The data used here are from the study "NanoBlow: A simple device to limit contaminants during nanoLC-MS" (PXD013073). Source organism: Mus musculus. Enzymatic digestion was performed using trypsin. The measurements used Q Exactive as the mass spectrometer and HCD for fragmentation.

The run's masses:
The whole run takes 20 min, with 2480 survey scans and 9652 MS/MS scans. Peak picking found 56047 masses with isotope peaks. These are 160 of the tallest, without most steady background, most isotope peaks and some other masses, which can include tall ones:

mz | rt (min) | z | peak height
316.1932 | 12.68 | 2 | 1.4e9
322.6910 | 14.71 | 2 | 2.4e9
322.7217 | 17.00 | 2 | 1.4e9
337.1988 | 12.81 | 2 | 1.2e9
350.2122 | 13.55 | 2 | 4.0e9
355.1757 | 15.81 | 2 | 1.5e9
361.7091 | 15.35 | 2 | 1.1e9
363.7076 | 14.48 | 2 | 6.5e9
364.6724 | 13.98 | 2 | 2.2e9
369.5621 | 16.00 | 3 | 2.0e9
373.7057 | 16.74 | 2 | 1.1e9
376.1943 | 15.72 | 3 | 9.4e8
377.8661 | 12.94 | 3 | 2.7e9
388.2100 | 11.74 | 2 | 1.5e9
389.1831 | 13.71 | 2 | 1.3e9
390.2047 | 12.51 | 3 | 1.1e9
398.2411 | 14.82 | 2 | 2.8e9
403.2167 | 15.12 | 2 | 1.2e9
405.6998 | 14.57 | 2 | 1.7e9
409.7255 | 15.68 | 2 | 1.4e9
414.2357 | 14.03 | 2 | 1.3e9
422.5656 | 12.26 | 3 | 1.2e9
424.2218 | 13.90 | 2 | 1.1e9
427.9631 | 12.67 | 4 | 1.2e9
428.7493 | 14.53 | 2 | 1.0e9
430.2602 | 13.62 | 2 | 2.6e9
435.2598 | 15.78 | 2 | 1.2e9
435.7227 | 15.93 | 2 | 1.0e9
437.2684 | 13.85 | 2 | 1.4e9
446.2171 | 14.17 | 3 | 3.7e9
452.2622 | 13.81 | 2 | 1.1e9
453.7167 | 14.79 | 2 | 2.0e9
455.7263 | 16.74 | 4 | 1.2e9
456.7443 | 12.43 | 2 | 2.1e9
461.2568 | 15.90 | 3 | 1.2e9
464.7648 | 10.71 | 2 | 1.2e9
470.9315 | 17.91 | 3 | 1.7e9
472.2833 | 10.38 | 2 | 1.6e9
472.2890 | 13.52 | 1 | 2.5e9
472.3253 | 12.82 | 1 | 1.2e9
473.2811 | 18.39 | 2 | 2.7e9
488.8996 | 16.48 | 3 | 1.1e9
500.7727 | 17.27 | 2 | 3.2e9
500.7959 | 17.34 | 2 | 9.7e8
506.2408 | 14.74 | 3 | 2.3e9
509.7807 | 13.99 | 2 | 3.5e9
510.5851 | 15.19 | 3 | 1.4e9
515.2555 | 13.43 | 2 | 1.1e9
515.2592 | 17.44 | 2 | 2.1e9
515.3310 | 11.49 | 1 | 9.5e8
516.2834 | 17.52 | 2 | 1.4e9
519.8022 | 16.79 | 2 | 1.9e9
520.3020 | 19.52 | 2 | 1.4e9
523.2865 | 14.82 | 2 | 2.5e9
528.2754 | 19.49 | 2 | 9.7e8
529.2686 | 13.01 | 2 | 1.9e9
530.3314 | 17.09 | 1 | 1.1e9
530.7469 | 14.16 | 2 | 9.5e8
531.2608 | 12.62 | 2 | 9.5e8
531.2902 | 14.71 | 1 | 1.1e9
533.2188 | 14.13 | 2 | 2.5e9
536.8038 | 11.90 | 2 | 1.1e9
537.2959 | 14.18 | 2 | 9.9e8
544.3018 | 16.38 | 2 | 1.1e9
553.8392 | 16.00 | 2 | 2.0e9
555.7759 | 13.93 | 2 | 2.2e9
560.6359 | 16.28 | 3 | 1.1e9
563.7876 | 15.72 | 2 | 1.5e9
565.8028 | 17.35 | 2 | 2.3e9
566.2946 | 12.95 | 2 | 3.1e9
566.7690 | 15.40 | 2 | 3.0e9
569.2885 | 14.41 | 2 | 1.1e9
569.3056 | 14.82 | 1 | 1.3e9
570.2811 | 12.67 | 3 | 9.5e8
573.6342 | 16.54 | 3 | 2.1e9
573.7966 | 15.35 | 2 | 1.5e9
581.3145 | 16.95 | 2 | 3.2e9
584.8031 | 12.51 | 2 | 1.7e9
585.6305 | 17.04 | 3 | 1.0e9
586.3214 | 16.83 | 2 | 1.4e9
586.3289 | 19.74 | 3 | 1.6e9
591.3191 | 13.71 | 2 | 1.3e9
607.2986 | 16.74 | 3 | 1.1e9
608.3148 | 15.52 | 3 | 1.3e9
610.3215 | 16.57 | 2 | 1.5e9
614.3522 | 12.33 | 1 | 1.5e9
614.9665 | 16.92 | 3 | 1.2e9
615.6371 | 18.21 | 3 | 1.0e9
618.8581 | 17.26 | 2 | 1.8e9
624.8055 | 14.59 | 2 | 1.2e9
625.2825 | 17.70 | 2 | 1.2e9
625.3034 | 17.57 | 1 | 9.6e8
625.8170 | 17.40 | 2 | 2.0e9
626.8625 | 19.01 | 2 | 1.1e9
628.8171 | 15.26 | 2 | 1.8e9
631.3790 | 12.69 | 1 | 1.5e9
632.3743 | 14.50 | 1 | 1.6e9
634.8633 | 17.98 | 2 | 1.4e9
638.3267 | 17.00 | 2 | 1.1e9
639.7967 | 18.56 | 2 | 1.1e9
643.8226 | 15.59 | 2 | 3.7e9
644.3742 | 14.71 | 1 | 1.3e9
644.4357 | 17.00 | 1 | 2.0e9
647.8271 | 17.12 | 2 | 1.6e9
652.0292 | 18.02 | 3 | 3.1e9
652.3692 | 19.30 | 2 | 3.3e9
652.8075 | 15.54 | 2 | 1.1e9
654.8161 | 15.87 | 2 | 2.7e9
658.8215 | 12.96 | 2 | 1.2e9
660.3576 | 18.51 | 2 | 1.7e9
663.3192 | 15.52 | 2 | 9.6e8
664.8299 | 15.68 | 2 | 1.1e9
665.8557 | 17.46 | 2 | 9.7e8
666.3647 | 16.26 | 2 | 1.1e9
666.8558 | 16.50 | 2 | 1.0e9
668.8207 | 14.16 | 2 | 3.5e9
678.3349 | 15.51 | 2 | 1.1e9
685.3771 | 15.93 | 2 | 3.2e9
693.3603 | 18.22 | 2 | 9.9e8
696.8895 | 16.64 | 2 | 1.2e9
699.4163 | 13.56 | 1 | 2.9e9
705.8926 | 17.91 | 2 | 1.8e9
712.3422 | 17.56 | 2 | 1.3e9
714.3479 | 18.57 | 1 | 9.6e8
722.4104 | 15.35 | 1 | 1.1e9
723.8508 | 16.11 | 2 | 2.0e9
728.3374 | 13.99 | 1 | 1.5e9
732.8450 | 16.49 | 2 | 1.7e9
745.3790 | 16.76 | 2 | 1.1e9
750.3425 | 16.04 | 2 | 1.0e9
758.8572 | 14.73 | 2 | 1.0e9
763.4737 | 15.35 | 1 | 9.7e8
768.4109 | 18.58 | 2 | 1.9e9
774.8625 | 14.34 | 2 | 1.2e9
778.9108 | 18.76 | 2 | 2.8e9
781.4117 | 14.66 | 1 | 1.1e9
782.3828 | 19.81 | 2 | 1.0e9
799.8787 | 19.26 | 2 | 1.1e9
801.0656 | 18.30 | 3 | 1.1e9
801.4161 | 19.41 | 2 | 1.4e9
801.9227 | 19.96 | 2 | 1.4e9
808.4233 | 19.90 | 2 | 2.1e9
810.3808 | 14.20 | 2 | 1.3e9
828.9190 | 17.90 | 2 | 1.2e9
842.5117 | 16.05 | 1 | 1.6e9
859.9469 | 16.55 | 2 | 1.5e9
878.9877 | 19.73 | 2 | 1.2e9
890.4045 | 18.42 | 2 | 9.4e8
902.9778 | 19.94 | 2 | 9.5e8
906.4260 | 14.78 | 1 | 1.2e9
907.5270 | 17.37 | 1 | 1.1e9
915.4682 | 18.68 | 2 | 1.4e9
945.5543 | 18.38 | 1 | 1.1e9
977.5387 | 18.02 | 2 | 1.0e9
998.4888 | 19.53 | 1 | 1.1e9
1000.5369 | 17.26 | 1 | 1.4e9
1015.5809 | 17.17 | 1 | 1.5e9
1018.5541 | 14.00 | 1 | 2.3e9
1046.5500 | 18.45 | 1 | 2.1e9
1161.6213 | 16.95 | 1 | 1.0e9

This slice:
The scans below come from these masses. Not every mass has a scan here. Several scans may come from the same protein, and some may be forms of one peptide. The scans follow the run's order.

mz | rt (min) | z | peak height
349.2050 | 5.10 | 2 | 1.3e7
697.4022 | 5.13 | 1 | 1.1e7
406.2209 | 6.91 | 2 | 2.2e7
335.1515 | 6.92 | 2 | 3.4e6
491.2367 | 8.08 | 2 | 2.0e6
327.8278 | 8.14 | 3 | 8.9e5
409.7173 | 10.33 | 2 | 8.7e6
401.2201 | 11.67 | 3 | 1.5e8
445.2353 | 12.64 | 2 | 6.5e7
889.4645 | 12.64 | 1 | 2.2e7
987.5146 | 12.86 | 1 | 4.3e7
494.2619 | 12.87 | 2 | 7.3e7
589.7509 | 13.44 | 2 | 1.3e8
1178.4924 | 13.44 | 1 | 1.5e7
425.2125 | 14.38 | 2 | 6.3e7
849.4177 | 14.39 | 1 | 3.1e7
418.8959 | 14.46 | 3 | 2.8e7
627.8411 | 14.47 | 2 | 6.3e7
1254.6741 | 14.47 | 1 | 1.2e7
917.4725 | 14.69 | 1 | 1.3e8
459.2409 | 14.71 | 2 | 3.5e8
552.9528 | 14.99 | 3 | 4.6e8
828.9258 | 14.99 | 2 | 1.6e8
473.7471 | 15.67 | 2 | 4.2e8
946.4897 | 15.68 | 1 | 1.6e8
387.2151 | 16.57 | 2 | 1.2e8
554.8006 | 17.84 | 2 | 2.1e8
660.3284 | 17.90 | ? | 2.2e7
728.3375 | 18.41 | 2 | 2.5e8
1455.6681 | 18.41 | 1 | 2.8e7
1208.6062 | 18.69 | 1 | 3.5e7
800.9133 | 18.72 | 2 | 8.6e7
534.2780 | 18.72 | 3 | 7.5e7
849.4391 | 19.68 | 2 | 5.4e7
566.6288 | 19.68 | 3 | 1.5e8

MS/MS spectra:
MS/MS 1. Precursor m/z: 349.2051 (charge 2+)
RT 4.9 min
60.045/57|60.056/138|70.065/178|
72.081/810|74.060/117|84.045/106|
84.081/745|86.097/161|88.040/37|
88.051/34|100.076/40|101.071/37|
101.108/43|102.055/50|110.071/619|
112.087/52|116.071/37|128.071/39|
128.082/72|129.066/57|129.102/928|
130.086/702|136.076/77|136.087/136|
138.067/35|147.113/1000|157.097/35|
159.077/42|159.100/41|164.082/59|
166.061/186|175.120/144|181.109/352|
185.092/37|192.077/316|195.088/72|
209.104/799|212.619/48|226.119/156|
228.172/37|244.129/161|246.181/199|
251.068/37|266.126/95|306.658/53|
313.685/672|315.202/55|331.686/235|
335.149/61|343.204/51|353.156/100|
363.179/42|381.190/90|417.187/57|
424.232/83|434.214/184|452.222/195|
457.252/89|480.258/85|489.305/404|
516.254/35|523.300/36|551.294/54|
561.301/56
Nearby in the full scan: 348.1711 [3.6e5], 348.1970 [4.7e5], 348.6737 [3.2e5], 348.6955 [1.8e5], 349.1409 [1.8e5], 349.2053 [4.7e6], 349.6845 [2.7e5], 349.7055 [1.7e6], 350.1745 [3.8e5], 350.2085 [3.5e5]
Candidate: AHGSVVK
Reliability: 99%
Matched peaks:
60.045  imm. S
72.081  imm. V
84.081  imm. K-NH3
101.108  imm. K
110.071  imm. H
129.102  y1-H2O
130.086  y1-NH3
147.113  y1
181.109  a2
195.088  HG internal
209.104  b2
226.119  GSV-H2O internal
228.172  y2-H2O
244.129  GSV internal
246.181  y2
266.126  b3
313.685  y6 2+
335.149  b4-H2O
353.156  b4
381.190  HGSV internal
424.232  a5
434.214  b5-H2O
452.222  b5
489.305  y5
523.300  a6
551.294  b6

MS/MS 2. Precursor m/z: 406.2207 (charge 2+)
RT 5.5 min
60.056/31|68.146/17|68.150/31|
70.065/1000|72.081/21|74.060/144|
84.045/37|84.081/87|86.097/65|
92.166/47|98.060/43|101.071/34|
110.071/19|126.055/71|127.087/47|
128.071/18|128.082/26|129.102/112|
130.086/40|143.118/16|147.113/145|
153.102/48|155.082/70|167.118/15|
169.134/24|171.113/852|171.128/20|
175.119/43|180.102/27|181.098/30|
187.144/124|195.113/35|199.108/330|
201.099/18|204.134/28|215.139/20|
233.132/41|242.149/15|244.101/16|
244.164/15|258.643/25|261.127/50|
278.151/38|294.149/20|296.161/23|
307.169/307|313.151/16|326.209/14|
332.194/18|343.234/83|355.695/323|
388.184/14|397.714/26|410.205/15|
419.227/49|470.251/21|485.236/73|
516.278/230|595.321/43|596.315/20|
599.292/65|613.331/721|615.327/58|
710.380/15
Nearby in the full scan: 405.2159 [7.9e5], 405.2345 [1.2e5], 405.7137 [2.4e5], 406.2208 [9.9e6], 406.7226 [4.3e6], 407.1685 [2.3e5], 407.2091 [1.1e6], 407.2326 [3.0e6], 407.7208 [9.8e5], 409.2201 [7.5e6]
Candidate: TPPPSQGK
Reliability: 99%
Matched peaks:
70.065  imm. P
74.060  a1
84.045  imm. Q-NH3
84.081  imm. K-NH3
101.071  imm. Q
129.102  y1-H2O
130.086  y1-NH3
147.113  y1
167.118  PP-CO internal
171.113  a2
181.098  b2-H2O
195.113  PP internal
199.108  b2
204.134  y2
258.643  y5 2+
278.151  b3-H2O
296.161  b3
307.169  y6 2+
313.151  PSQ internal
332.194  y3
355.695  y7 2+
410.205  PPSQ internal
419.227  y4
516.278  y5
595.321  y6-H2O
613.331  y6
710.380  y7

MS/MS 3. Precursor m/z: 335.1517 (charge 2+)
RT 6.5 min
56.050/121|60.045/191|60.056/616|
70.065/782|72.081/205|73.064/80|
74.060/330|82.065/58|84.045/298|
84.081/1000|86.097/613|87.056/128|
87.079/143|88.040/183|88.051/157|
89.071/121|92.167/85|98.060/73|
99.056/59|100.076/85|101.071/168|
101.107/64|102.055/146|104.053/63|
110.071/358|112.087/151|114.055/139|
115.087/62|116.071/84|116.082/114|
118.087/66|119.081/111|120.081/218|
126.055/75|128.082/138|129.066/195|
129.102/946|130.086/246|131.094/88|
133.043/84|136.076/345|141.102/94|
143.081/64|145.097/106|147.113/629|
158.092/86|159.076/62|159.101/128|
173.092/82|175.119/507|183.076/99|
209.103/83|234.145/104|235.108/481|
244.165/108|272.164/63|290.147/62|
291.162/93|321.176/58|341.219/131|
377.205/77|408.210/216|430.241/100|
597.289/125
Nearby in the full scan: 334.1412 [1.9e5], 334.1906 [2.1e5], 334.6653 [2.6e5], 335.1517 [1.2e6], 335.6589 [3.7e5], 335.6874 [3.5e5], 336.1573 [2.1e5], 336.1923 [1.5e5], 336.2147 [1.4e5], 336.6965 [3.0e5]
Candidate: unknown

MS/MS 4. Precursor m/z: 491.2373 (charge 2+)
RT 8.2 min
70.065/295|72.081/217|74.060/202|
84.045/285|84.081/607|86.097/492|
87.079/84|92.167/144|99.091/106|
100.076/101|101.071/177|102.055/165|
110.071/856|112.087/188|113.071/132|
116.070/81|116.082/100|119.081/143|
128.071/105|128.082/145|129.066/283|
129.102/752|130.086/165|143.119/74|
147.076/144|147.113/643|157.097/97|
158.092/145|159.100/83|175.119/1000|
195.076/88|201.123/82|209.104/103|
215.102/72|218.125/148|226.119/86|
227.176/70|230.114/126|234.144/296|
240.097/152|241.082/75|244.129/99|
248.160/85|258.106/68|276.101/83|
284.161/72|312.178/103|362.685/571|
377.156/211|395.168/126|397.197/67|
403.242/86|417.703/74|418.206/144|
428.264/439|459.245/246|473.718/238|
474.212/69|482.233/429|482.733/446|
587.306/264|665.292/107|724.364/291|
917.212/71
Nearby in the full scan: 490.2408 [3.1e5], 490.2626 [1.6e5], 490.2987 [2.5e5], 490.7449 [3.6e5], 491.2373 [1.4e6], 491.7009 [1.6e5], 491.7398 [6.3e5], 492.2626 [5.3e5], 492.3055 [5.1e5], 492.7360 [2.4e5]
Candidate: EQHQFHR
Reliability: 99%
Matched peaks:
84.045  imm. E-H2O
101.071  imm. Q
102.055  a1
110.071  imm. H
112.087  imm. R-NH3
158.092  y1-NH3
175.119  y1
230.114  a2
240.097  b2-H2O
241.082  b2-NH3
258.106  b2
312.178  y2
362.685  y5 2+
377.156  b3-H2O
395.168  b3
418.206  y6-NH3 2+
459.245  y3
482.233  prec-H2O 2+
482.733  prec-H2O 2+ isotope
587.306  y4
724.364  y5

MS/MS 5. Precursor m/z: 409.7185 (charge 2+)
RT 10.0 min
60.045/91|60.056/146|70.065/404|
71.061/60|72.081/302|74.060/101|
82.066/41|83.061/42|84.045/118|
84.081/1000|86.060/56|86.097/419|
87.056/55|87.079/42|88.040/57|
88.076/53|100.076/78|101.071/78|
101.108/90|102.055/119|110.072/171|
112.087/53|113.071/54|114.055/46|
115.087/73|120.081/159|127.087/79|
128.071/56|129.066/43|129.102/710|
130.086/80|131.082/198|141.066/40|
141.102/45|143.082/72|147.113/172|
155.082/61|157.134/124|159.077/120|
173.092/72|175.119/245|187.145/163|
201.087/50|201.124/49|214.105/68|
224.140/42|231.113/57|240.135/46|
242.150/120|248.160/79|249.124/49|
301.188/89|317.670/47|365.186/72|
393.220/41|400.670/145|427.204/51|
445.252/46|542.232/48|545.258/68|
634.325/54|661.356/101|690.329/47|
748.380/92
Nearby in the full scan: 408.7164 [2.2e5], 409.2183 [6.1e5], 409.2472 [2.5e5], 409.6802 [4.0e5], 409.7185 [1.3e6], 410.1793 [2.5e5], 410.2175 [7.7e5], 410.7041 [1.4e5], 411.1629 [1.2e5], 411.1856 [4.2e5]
Candidate: KEDLEGK
Reliability: 85%
Other contenders: anything else, 15%
Matched peaks:
84.045  imm. E-H2O
84.081  imm. K-NH3
86.097  imm. L/I
88.040  imm. D
101.108  a1
102.055  imm. E
129.102  y1-H2O
130.086  y1-NH3
147.113  y1
240.135  b2-H2O
690.329  y6

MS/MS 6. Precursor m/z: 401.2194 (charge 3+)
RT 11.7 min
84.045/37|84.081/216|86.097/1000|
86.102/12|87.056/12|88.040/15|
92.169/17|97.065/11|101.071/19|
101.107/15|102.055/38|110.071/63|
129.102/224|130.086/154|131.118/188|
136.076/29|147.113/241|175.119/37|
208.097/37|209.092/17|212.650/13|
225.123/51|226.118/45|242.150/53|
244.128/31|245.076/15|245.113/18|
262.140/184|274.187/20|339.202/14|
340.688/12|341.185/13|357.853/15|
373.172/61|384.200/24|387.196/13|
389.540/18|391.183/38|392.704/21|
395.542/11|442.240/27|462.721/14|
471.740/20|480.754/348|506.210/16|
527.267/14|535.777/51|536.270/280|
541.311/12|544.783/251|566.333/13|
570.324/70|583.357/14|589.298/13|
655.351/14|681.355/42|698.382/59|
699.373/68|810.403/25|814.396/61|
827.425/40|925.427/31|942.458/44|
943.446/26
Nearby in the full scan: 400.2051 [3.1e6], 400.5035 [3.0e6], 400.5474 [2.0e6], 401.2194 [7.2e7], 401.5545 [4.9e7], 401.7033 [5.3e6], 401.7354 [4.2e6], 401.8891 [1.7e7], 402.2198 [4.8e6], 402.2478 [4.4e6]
Candidate: not identified

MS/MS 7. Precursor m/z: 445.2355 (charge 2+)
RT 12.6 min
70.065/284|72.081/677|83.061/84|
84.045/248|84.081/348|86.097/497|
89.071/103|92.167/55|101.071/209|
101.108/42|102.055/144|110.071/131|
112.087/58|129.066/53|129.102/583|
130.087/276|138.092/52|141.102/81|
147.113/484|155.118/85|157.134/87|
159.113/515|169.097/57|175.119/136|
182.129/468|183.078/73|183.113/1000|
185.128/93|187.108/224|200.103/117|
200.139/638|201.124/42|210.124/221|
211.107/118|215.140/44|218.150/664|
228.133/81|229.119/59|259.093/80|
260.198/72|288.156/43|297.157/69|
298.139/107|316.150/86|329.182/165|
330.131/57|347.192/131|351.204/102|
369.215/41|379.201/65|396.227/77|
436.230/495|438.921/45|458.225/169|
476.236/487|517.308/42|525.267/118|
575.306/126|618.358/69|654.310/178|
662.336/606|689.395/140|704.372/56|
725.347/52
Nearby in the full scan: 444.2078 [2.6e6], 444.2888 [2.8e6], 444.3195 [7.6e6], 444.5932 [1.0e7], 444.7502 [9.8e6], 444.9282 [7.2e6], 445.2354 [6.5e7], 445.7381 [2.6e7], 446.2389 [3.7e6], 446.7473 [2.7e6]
Candidate: QVSVEEAK
Reliability: 99%
Matched peaks:
72.081  imm. V
84.045  imm. E-H2O
84.081  imm. K-NH3
101.071  a1
101.108  imm. K
102.055  imm. E
129.102  y1-H2O
130.087  y1-NH3
147.113  y1
159.113  VS-CO internal
169.097  VS-H2O internal
187.108  VS internal
200.139  a2
201.124  y2-NH3
210.124  b2-H2O
211.107  b2-NH3
218.150  y2
228.133  b2
229.119  VE internal
259.093  EE internal
288.156  y5 2+
297.157  b3-H2O
298.139  b3-NH3
316.150  SVE internal
329.182  y3-H2O
330.131  EEA internal
347.192  y3
396.227  b4-H2O
436.230  prec-H2O 2+
458.225  y4-H2O
476.236  y4
525.267  b5-H2O
575.306  y5
654.310  b6-H2O
662.336  y6
725.347  b7-H2O

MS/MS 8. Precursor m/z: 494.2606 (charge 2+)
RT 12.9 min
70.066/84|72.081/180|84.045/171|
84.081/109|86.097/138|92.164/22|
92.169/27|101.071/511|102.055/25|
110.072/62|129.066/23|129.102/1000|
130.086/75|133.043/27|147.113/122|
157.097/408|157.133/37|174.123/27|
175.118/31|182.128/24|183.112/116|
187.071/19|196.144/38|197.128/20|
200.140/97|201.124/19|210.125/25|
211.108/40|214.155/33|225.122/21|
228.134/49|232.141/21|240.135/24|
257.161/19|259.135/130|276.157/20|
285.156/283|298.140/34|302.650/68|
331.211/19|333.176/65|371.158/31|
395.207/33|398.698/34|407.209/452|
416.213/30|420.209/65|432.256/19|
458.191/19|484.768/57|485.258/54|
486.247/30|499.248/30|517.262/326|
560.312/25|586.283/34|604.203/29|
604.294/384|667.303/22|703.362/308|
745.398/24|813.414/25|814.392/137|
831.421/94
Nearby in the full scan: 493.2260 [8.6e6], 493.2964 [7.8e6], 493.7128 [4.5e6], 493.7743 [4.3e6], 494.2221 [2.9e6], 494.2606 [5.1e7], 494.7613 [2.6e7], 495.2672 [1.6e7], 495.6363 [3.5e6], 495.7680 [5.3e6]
Candidate: GVQVSPSGEK
Reliability: 99%
Matched peaks:
70.066  imm. P
72.081  imm. V
84.045  imm. E-H2O
84.081  imm. K-NH3
101.071  imm. Q
102.055  imm. E
129.102  a2
130.086  y1-NH3
147.113  y1
157.097  b2
187.071  GE internal
200.140  VQ-CO internal
228.134  VQ internal
257.161  a3
259.135  y5 2+
276.157  y2
285.156  b3
302.650  y6 2+
333.176  y3
371.158  PSGE internal
407.209  y8-H2O 2+
416.213  y8 2+
420.209  y4
485.258  prec-H2O 2+
499.248  y5-H2O
517.262  y5
586.283  y6-H2O
604.294  y6
703.362  y7
813.414  y8-H2O
814.392  y8-NH3
831.421  y8

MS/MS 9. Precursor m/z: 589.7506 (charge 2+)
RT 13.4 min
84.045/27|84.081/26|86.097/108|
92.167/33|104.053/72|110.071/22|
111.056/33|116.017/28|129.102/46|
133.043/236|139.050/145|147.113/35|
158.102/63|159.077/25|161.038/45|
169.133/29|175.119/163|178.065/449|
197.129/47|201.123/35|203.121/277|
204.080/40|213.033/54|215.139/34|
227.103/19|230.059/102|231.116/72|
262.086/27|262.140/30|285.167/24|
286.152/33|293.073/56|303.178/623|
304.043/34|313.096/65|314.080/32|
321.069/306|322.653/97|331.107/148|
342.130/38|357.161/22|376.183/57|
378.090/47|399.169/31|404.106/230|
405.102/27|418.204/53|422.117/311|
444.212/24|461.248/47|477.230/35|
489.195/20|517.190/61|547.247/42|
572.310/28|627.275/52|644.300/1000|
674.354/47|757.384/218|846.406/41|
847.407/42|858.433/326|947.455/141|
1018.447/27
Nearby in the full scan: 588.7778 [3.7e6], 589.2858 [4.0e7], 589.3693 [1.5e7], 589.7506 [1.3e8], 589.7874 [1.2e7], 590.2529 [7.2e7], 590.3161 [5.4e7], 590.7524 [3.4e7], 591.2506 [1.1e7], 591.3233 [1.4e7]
Candidate: C[Carbamidomethyl]C[Carbamidomethyl]TLPEDQR
Reliability: 99%
Matched peaks:
84.045  imm. E-H2O
86.097  imm. L/I
133.043  a1
175.119  y1
197.129  TL-H2O internal
215.139  TL internal
227.103  PE internal
262.086  C[Carbamidomethyl]T internal
285.167  y2-H2O
286.152  y2-NH3
293.073  a2
303.178  y2
321.069  b2
322.653  y5 2+
342.130  PED internal
404.106  b3-H2O
418.204  y3
422.117  b3
517.190  b4-H2O
547.247  y4
627.275  y5-NH3
644.300  y5
757.384  y6
858.433  y7

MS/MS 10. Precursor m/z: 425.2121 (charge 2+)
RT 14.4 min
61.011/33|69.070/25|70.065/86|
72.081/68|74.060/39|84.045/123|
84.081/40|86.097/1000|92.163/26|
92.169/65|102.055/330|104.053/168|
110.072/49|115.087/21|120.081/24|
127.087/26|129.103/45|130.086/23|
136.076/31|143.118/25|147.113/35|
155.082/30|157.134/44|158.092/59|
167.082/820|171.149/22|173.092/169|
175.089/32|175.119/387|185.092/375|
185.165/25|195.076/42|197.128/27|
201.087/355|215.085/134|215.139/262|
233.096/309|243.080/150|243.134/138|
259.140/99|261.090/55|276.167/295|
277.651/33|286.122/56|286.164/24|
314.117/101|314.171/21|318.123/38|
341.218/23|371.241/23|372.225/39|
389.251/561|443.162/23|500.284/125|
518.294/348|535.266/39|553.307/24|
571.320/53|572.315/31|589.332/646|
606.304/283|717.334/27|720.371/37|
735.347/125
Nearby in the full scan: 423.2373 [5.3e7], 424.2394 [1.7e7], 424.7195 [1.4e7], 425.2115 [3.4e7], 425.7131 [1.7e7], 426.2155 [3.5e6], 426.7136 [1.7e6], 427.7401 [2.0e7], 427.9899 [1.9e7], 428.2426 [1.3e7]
Candidate: EMAELTR
Reliability: 99%
Matched peaks:
74.060  imm. T
84.045  imm. E-H2O
86.097  imm. L/I
102.055  a1
104.053  imm. M
158.092  y1-NH3
173.092  AE-CO internal
175.119  y1
197.128  LT-H2O internal
201.087  AE internal
215.139  LT internal
233.096  a2
243.080  b2-H2O
259.140  y2-NH3
261.090  b2
276.167  y2
286.164  y5-H2O 2+
314.117  b3-H2O
371.241  y3-H2O
372.225  y3-NH3
389.251  y3
443.162  b4-H2O
500.284  y4-H2O
518.294  y4
571.320  y5-H2O
589.332  y5
720.371  y6
Likely also present: IEASLC[Carbamidomethyl]R, 2+, precursor 424.72. Ions: b2 243.134, b3 314.171, y4 535.266, y5 606.304, y6 735.347

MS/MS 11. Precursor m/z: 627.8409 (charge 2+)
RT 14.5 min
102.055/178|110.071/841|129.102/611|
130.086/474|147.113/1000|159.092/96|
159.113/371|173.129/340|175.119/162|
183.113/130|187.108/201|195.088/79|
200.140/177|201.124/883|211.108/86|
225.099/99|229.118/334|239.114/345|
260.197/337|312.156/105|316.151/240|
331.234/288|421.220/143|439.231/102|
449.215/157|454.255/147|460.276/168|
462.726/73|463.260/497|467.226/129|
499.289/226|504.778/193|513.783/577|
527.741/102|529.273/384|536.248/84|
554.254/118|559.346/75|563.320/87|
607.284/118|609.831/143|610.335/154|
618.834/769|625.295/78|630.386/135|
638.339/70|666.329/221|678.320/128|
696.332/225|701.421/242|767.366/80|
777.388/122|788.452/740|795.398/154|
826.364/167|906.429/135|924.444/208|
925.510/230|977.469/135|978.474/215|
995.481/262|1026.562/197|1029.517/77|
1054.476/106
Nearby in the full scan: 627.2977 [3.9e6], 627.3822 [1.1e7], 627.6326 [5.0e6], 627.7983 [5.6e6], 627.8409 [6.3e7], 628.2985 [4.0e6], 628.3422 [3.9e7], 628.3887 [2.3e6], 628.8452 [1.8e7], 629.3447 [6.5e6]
Candidate: EVTHSAAVEALK
Reliability: 99%
Matched peaks:
102.055  a1
110.071  imm. H
129.102  y1-H2O
130.086  y1-NH3
147.113  y1
201.124  a2
211.108  b2-H2O
225.099  HS internal
229.118  b2
239.114  TH internal
260.197  y2
312.156  b3-H2O
331.234  y3
439.231  a4
449.215  b4-H2O
454.255  y9-H2O 2+
460.276  y4
462.726  b9 2+
463.260  y9 2+
467.226  b4
504.778  y10-H2O 2+
513.783  y10 2+
536.248  b5-H2O
554.254  b5
559.346  y5
563.320  y11 2+
607.284  b6-H2O
618.834  prec-H2O 2+
625.295  b6
630.386  y6
678.320  b7-H2O
696.332  b7
701.421  y7
777.388  b8-H2O
788.452  y8
795.398  b8
906.429  b9-H2O
924.444  b9
925.510  y9
977.469  b10-H2O
995.481  b10
1026.562  y10

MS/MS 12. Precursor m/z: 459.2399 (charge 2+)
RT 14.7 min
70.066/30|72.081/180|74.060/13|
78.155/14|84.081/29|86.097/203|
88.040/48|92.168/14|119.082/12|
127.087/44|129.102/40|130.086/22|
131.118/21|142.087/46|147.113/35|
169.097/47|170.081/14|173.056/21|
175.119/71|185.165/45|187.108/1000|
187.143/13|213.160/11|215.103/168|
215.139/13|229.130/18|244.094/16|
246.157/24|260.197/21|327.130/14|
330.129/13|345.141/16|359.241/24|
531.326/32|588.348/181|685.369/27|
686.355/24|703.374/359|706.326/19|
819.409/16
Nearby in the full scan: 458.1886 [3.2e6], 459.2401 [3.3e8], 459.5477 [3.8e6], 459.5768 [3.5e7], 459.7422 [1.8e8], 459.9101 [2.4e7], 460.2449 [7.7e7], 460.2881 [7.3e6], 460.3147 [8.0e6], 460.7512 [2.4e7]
Candidate: DVDGATLAR
Reliability: 99%
Matched peaks:
72.081  imm. V
74.060  imm. T
86.097  imm. L/I
88.040  a1
173.056  DG internal
175.119  y1
187.108  a2
187.143  TL-CO internal
215.103  b2
215.139  TL internal
229.130  y2-NH3
244.094  DGA internal
246.157  y2
330.129  b3
345.141  DGAT internal
359.241  y3
531.326  y5
588.348  y6
685.369  y7-H2O
703.374  y7

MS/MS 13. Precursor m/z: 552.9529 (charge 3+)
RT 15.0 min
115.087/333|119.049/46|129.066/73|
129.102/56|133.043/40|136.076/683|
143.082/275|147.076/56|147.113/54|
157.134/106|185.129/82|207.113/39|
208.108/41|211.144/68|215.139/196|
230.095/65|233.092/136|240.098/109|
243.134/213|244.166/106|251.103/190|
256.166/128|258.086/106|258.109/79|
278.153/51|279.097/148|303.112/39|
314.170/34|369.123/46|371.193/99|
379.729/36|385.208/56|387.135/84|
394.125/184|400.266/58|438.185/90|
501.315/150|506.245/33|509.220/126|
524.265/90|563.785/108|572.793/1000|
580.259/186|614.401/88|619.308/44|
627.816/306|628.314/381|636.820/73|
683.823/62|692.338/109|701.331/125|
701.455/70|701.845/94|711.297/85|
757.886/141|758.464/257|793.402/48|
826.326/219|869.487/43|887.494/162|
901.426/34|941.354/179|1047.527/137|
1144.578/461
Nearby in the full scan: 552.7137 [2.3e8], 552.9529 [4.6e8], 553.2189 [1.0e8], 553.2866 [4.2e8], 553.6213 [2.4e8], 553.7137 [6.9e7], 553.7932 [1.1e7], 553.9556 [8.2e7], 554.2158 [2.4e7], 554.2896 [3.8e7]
Candidate: AALEQPC[Carbamidomethyl]EGSLTRPK
Reliability: 99%
Matched peaks:
115.087  a2
129.102  y1-H2O
133.043  imm. C(cam)
143.082  b2
147.113  y1
157.134  AL-CO internal
185.129  AL internal
215.139  LT internal
240.098  EQ-H2O internal
243.134  LE internal
244.166  y2
256.166  b3
258.109  EQ internal
314.170  ALE internal
369.123  PC[Carbamidomethyl]E-H2O internal
371.193  LEQ internal
379.729  y7 2+
385.208  b4
387.135  PC[Carbamidomethyl]E internal
400.266  y3
501.315  y4
524.265  y9 2+
563.785  y10-H2O 2+
572.793  y10 2+
614.401  y5
627.816  y11-H2O 2+
628.314  y11-NH3 2+
636.820  y11 2+
692.338  y12-H2O 2+
757.886  y13 2+
793.402  y14 2+
869.487  y8-H2O
887.494  y8
1047.527  y9
1144.578  y10

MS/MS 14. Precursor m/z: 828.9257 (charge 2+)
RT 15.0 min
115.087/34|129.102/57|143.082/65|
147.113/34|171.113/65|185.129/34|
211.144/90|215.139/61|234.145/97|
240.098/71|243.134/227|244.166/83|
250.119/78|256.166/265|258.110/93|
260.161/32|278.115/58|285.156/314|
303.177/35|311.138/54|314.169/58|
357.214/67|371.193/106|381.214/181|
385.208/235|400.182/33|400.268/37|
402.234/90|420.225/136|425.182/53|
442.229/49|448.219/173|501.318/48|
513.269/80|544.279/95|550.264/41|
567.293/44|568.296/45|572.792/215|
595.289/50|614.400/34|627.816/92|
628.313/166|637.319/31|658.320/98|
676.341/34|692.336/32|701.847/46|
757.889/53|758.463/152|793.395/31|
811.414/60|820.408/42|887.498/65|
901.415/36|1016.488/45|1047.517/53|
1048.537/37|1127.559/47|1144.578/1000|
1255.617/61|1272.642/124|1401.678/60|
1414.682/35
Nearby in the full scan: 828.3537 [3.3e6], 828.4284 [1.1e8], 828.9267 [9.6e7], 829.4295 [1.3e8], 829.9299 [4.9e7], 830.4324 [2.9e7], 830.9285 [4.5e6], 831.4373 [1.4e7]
Same neutral mass as scan 13, at another charge and at about the same time. The peaks in common include scan 13's y4, y5, y8, y9, y10, y10 2+, y13 2+ and y14 2+.
Candidate: AALEQPC[Carbamidomethyl]EGSLTRPK
Reliability: 99%
Matched peaks:
115.087  a2
129.102  y1-H2O
143.082  b2
147.113  y1
185.129  AL internal
215.139  LT internal
240.098  EQ-H2O internal
243.134  LE internal
244.166  y2
256.166  b3
258.110  EQ internal
314.169  ALE internal
357.214  a4
371.193  LEQ internal
385.208  b4
400.268  y3
442.229  ALEQ internal
501.318  y4
513.269  b5
572.792  y10 2+
614.400  y5
627.816  y11-H2O 2+
628.313  y11-NH3 2+
692.336  y12-H2O 2+
757.889  y13 2+
758.463  y7
793.395  y14 2+
820.408  prec-NH3 2+
887.498  y8
1047.517  y9
1127.559  y10-NH3
1144.578  y10
1255.617  y11-NH3
1272.642  y11
1401.678  y12

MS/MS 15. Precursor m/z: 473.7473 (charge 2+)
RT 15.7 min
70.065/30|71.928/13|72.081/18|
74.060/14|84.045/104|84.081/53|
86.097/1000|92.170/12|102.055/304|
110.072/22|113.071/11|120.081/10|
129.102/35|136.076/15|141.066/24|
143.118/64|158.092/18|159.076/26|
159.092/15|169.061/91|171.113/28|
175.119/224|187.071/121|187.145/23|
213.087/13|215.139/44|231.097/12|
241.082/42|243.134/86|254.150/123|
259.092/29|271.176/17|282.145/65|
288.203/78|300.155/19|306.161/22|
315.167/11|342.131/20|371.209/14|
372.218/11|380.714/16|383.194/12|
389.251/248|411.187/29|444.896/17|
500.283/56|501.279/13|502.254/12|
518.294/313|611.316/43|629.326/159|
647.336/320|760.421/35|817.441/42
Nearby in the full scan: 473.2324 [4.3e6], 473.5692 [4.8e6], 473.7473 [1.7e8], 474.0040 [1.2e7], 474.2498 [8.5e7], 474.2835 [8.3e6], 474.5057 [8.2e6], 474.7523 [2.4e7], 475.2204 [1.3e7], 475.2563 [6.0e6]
Candidate: EGLEETLR
Reliability: 99%
Matched peaks:
74.060  imm. T
84.045  imm. E-H2O
86.097  imm. L/I
102.055  a1
143.118  GL-CO internal
158.092  y1-NH3
159.076  a2
169.061  b2-H2O
171.113  GL internal
175.119  y1
187.071  b2
187.145  TL-CO internal
213.087  ET-H2O internal
215.139  TL internal
231.097  ET internal
241.082  EE-H2O internal
243.134  LE internal
259.092  EE internal
271.176  y2-NH3
282.145  b3-H2O
288.203  y2
300.155  b3
315.167  y5-H2O 2+
380.714  y6 2+
389.251  y3
411.187  b4-H2O
500.283  y4-H2O
518.294  y4
629.326  y5-H2O
647.336  y5
760.421  y6
817.441  y7

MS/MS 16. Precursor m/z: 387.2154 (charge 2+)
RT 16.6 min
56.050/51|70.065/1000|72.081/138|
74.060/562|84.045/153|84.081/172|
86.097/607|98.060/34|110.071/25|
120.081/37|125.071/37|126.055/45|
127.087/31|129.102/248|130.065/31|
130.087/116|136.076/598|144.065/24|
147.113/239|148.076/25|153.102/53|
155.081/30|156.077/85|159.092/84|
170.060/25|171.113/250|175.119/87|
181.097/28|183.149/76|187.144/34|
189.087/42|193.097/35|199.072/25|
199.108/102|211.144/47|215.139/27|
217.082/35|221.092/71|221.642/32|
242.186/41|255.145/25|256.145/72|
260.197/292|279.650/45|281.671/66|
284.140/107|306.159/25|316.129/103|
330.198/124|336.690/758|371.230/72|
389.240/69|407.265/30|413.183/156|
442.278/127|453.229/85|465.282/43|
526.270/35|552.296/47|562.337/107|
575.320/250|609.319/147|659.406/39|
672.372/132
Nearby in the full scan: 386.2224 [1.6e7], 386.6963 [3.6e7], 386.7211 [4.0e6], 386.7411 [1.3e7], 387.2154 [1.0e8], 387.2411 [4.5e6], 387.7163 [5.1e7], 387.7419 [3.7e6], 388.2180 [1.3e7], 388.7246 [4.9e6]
Candidate: no peptide assigned

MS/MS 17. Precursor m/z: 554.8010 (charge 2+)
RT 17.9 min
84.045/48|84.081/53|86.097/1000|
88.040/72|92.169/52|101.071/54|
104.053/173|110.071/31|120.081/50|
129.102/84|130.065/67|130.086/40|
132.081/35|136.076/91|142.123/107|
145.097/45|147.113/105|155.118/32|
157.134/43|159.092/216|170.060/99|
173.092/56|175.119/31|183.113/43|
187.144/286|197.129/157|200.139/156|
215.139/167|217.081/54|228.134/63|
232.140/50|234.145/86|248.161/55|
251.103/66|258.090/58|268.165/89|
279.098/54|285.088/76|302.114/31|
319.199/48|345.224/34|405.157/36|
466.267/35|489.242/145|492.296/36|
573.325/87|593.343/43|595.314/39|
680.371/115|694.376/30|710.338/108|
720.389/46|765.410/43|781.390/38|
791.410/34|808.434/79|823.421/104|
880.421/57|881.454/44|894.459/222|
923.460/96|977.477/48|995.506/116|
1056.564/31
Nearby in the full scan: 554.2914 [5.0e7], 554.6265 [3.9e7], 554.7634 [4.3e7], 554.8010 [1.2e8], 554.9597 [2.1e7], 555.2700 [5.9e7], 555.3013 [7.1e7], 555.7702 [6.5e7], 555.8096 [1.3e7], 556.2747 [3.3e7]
Candidate: ITALDEFATK
Reliability: 99%
Matched peaks:
84.045  imm. E-H2O
84.081  imm. K-NH3
86.097  imm. L/I
88.040  imm. D
120.081  imm. F
129.102  y1-H2O
130.086  y1-NH3
145.097  TA-CO internal
147.113  y1
173.092  TA internal
187.144  a2
197.129  b2-H2O
215.139  b2
248.161  y2
268.165  b3-H2O
319.199  y3
466.267  y4
595.314  y5
710.338  y6
823.421  y7
894.459  y8
995.506  y9

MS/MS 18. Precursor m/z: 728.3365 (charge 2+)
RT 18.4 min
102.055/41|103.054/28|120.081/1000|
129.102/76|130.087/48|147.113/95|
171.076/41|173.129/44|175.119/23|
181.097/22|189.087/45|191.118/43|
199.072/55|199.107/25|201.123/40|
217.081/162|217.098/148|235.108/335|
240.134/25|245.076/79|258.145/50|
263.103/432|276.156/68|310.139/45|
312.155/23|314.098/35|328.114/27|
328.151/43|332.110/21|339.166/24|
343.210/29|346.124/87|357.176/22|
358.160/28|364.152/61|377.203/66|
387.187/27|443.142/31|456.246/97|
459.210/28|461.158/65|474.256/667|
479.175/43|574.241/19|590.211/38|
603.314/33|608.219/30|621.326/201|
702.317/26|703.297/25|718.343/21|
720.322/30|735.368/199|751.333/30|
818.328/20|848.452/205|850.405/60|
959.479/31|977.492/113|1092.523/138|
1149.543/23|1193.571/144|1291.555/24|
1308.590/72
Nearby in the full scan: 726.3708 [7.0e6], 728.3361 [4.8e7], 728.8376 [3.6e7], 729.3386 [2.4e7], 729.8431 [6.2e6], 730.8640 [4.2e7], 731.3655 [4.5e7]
Candidate: FDTDELNFPTEK
Reliability: 99%
Matched peaks:
102.055  imm. E
120.081  imm. F
129.102  y1-H2O
130.087  y1-NH3
147.113  y1
181.097  PT-H2O internal
189.087  DT-CO internal
199.072  DT-H2O internal
199.107  PT internal
217.081  DT internal
235.108  a2
245.076  DE internal
258.145  y2-H2O
263.103  b2
276.156  y2
310.139  PTE-H2O internal
314.098  DTD-H2O internal
328.114  TDE-H2O internal
328.151  PTE internal
332.110  DTD internal
339.166  ELN-H2O internal
346.124  TDE internal
357.176  ELN internal
358.160  DEL internal
364.152  b3
377.203  y3
456.246  y4-H2O
459.210  TDEL internal
474.256  y4
479.175  b4
590.211  b5-H2O
603.314  y5-H2O
608.219  b5
621.326  y5
703.297  b6-H2O
718.343  y6-NH3
735.368  y6
818.328  b7-NH3
848.452  y7
959.479  y8-H2O
977.492  y8
1092.523  y9
1193.571  y10
1291.555  b11-H2O
1308.590  y11

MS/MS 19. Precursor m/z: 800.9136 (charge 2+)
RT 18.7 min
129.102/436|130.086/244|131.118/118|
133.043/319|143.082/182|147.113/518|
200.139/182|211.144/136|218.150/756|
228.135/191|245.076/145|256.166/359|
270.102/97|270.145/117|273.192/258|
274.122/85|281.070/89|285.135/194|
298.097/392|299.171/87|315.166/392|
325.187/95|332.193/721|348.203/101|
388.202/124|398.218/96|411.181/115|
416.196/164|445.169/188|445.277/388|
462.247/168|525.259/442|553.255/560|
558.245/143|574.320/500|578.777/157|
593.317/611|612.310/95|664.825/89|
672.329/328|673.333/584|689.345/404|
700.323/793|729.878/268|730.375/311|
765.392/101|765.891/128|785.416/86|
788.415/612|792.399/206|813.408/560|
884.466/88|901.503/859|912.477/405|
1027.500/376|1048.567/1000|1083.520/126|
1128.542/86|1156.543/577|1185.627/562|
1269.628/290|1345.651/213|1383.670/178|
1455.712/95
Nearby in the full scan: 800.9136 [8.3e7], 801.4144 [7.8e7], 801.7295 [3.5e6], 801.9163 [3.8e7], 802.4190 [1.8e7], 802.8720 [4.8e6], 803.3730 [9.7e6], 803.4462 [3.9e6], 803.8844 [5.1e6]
Candidate: AALC[Carbamidomethyl]HFIVDELNAK
Reliability: 99%
Matched peaks:
129.102  y1-H2O
130.086  y1-NH3
133.043  imm. C(cam)
143.082  b2
147.113  y1
200.139  y2-H2O
218.150  y2
228.135  LN internal
245.076  DE internal
256.166  b3
270.102  C[Carbamidomethyl]H-CO internal
274.122  LC[Carbamidomethyl] internal
285.135  HF internal
298.097  C[Carbamidomethyl]H internal
299.171  LNA internal
315.166  y3-NH3
332.193  y3
388.202  a4
398.218  HFI internal
411.181  LC[Carbamidomethyl]H internal
416.196  b4
445.277  y4
525.259  a5
553.255  b5
558.245  LC[Carbamidomethyl]HF internal
574.320  y5
578.777  b10 2+
593.317  y10 2+
664.825  y11-NH3 2+
672.329  a6
673.333  y11 2+
689.345  y6
700.323  b6
729.878  y12 2+
730.375  y12 2+ isotope
765.392  y13 2+
765.891  y13 2+ isotope
785.416  a7
788.415  y7
792.399  prec-NH3 2+
813.408  b7
884.466  y8-NH3
901.503  y8
912.477  b8
1027.500  b9
1048.567  y9
1156.543  b10
1185.627  y10
1269.628  b11
1345.651  y11
1383.670  b12

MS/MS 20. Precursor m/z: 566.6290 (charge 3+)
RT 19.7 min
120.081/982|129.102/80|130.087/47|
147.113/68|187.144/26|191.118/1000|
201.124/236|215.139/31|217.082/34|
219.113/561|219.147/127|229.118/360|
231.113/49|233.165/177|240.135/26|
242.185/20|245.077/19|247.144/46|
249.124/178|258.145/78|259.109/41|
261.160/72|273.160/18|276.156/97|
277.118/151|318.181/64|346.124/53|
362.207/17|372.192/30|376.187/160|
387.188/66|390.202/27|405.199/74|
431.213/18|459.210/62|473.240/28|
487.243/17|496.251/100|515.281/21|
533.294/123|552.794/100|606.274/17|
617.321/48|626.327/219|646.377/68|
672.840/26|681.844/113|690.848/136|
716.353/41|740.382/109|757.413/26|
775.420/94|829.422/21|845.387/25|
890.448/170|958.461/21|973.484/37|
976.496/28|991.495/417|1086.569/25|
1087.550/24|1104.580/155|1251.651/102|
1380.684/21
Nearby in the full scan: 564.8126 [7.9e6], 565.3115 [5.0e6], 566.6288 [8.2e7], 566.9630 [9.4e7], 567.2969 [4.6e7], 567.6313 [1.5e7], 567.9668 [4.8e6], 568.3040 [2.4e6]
Candidate: AFVEFLTDEIKEEK
Reliability: 99%
Matched peaks:
120.081  imm. F
129.102  y1-H2O
130.087  y1-NH3
147.113  y1
187.144  LT-CO internal
191.118  a2
201.124  VE-CO internal
215.139  LT internal
217.082  TD internal
219.113  b2
229.118  VE internal
233.165  FL-CO internal
242.185  IK internal
245.077  DE internal
247.144  FV internal
249.124  EF-CO internal
258.145  y2-H2O
259.109  EF-H2O internal
261.160  FL internal
276.156  y2
277.118  EF internal
318.181  b3
346.124  TDE internal
362.207  FLT internal
372.192  EFL-H2O internal
376.187  FVE internal
387.188  y3-H2O
390.202  EFL internal
405.199  y3
459.210  LTDE internal
487.243  y8-H2O 2+
496.251  y8 2+
515.281  y4-H2O
533.294  y4
552.794  y9 2+
617.321  y10-H2O 2+
626.327  y10 2+
646.377  y5
681.844  y11-H2O 2+
690.848  y11 2+
740.382  y12 2+
757.413  y6-H2O
775.420  y6
890.448  y7
973.484  y8-H2O
991.495  y8
1086.569  y9-H2O
1087.550  y9-NH3
1104.580  y9
1251.651  y10
1380.684  y11

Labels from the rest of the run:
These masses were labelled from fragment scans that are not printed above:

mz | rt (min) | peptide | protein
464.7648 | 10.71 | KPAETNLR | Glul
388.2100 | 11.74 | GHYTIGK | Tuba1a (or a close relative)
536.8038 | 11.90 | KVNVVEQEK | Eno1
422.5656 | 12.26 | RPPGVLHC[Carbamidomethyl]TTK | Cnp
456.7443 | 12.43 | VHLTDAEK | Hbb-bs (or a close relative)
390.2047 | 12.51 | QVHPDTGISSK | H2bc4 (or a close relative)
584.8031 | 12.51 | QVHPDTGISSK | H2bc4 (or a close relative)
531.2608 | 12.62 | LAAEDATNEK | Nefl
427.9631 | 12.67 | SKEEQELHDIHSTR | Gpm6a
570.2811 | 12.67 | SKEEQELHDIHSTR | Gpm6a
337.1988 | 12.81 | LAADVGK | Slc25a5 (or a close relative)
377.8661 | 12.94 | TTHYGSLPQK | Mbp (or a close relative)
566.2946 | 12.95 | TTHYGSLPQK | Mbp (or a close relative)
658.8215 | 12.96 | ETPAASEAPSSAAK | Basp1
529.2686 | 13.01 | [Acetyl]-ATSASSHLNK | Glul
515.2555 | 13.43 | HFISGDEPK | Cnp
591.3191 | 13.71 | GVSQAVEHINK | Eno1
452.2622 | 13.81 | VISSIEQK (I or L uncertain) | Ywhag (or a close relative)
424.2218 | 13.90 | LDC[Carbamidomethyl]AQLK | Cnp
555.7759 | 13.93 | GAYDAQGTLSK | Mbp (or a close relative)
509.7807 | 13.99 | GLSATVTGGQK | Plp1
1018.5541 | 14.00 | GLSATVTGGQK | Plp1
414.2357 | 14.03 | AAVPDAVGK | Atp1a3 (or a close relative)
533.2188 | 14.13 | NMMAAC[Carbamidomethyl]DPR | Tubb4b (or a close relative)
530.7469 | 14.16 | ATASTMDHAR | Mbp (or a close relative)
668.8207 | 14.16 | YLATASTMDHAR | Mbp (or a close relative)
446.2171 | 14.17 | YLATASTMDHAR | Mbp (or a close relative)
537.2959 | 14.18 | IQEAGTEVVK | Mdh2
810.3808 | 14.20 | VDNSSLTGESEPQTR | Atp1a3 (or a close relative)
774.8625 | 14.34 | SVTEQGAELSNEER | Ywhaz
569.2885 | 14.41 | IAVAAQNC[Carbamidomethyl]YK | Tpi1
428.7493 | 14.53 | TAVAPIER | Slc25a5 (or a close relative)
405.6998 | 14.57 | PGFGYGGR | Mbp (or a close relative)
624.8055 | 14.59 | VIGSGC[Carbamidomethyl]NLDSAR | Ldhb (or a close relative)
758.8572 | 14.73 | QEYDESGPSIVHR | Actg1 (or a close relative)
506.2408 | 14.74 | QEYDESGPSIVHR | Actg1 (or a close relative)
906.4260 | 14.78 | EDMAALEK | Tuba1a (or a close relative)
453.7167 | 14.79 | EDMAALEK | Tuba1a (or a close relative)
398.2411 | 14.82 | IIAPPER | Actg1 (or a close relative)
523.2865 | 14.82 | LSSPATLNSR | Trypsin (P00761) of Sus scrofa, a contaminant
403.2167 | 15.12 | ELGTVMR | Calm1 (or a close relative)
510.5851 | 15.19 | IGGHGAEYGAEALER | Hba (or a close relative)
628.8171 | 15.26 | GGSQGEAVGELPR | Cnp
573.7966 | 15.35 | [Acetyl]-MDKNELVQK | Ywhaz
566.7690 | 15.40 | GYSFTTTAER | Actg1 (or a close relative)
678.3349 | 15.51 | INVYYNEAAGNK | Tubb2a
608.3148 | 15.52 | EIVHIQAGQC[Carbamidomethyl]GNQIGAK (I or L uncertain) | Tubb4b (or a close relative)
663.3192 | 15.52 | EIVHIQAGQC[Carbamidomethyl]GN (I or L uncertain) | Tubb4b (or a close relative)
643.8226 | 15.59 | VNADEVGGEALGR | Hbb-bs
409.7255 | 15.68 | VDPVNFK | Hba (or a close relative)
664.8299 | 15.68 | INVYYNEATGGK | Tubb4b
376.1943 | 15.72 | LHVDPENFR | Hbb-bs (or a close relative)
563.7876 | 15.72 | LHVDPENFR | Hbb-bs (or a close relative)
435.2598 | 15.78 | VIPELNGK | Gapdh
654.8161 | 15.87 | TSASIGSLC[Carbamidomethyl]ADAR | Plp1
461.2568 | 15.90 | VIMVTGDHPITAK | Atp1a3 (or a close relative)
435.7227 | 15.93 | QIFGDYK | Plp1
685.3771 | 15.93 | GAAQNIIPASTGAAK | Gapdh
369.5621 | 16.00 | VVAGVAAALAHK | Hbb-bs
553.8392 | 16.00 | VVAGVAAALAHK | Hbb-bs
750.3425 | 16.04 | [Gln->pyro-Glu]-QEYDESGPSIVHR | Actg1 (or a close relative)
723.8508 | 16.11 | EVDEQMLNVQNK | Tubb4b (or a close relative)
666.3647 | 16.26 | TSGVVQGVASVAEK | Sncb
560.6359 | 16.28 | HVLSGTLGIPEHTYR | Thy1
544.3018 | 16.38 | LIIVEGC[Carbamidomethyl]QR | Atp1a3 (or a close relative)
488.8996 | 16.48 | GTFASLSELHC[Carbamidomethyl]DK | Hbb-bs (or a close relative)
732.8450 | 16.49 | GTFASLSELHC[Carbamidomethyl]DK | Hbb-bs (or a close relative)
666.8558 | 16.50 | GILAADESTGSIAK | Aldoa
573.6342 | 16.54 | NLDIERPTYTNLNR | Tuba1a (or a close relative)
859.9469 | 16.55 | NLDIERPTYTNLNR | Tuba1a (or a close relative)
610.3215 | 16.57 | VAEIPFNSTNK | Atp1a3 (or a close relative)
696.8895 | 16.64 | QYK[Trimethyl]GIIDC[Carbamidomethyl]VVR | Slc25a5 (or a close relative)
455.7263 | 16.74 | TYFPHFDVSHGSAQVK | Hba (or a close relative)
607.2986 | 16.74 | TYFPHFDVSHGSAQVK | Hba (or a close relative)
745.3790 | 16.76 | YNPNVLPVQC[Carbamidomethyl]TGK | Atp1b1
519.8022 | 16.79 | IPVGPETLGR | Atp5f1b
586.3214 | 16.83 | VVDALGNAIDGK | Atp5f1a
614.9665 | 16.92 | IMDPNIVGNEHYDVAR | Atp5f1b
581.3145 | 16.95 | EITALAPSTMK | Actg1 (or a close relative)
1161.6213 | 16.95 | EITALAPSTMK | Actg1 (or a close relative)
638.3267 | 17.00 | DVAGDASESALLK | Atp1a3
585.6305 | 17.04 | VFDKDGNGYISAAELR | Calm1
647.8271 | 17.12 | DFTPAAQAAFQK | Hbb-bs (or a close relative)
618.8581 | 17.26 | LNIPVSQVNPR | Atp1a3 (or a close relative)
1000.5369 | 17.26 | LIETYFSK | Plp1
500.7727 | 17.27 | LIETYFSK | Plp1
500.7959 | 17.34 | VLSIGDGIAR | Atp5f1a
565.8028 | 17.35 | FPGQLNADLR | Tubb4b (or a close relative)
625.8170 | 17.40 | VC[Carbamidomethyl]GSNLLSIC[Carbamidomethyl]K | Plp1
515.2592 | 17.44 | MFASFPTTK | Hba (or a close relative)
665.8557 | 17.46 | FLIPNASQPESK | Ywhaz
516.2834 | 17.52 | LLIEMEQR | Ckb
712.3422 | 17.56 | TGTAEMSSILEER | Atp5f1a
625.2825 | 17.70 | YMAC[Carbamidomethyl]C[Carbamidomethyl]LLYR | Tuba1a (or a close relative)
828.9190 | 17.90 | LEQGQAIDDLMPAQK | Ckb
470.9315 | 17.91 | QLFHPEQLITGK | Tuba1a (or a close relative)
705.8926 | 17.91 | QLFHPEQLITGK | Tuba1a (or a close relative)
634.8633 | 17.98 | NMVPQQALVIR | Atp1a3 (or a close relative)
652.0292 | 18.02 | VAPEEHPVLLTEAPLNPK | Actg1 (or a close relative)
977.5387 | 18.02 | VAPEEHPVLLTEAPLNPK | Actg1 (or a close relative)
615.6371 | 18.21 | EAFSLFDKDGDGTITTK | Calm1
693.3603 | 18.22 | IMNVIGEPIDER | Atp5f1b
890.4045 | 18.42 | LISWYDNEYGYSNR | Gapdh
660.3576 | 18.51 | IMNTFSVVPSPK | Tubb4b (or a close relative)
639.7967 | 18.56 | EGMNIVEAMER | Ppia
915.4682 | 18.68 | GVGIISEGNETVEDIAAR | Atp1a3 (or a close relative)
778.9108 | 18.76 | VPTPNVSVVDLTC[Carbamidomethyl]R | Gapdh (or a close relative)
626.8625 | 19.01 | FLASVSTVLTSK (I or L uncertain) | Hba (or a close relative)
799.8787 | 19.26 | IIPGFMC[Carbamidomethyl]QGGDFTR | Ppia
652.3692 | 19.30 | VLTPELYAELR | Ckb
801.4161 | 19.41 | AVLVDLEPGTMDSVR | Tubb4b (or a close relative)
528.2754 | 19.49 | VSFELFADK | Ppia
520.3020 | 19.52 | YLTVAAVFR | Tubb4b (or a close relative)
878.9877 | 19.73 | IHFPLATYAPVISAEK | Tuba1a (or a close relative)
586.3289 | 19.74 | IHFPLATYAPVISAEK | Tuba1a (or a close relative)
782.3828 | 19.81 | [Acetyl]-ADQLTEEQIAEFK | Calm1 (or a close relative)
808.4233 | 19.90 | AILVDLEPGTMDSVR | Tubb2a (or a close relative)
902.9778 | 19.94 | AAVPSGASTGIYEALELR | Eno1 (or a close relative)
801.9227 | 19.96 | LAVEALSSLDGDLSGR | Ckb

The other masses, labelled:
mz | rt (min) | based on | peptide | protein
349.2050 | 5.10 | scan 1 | AHGSVVK | Cox4i1
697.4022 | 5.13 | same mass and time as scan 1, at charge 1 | AHGSVVK | Cox4i1
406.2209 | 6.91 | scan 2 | TPPPSQGK | Mbp (or a close relative)
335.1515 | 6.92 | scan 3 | unknown | -
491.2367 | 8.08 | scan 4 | EQHQFHR | Sptbn2
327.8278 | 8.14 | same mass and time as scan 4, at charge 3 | EQHQFHR | Sptbn2
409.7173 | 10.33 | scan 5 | KEDLEGK | Hsph1
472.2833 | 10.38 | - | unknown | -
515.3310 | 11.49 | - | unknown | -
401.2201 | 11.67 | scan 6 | unknown | -
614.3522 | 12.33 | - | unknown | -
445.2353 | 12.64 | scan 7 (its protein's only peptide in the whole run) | QVSVEEAK | Rala (rests on one peptide)
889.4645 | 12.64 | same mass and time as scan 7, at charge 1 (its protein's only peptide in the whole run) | QVSVEEAK | Rala (rests on one peptide)
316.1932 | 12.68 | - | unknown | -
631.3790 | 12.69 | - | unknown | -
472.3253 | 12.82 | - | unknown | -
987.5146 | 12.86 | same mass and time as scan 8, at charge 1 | GVQVSPSGEK | Ndufs6
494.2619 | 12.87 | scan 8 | GVQVSPSGEK | Ndufs6
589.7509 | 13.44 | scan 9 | C[Carbamidomethyl]C[Carbamidomethyl]TLPEDQR | Alb
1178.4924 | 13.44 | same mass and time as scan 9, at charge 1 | C[Carbamidomethyl]C[Carbamidomethyl]TLPEDQR | Alb
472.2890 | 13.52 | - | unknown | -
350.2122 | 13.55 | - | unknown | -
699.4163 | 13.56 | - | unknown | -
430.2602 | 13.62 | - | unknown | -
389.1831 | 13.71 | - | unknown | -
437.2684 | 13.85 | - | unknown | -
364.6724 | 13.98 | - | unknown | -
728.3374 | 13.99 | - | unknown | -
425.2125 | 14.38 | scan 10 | EMAELTR | Sptbn1 (or a close relative)
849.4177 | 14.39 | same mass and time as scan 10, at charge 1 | EMAELTR | Sptbn1 (or a close relative)
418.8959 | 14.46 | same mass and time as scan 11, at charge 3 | EVTHSAAVEALK | Dlg4
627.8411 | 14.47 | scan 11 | EVTHSAAVEALK | Dlg4
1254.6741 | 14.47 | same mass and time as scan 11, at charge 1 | EVTHSAAVEALK | Dlg4
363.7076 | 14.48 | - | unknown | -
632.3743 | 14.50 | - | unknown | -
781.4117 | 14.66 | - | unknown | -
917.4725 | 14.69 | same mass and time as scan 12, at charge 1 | DVDGATLAR | Ina
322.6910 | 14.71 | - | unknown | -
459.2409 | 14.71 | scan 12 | DVDGATLAR | Ina
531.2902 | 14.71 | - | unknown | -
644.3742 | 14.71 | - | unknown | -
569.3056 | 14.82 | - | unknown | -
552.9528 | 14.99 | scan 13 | AALEQPC[Carbamidomethyl]EGSLTRPK | Cplx2
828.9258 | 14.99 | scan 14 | AALEQPC[Carbamidomethyl]EGSLTRPK | Cplx2
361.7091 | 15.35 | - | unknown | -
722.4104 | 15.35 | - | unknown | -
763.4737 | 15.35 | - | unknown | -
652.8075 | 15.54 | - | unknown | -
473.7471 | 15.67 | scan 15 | EGLEETLR | Nefl
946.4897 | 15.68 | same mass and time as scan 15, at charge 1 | EGLEETLR | Nefl
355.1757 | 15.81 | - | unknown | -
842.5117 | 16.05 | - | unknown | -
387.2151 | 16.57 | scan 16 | unknown | -
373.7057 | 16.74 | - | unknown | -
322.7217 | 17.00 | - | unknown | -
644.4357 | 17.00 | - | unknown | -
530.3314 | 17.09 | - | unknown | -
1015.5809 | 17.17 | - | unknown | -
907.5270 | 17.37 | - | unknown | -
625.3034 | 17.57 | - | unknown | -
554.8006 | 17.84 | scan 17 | ITALDEFATK | Sptan1
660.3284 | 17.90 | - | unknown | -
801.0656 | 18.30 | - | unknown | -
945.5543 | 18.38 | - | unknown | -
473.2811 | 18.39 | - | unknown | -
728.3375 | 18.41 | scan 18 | FDTDELNFPTEK | Atp1a2
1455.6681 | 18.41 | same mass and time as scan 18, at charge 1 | FDTDELNFPTEK | Atp1a2
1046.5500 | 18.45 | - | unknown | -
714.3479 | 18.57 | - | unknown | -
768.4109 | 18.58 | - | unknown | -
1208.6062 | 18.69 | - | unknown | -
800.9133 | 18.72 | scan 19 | AALC[Carbamidomethyl]HFIVDELNAK | Napb
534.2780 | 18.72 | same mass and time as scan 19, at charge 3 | AALC[Carbamidomethyl]HFIVDELNAK | Napb
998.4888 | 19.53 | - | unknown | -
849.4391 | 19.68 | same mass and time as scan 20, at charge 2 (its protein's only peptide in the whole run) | AFVEFLTDEIKEEK | C1qbp (rests on one peptide)
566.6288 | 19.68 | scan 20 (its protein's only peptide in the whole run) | AFVEFLTDEIKEEK | C1qbp (rests on one peptide)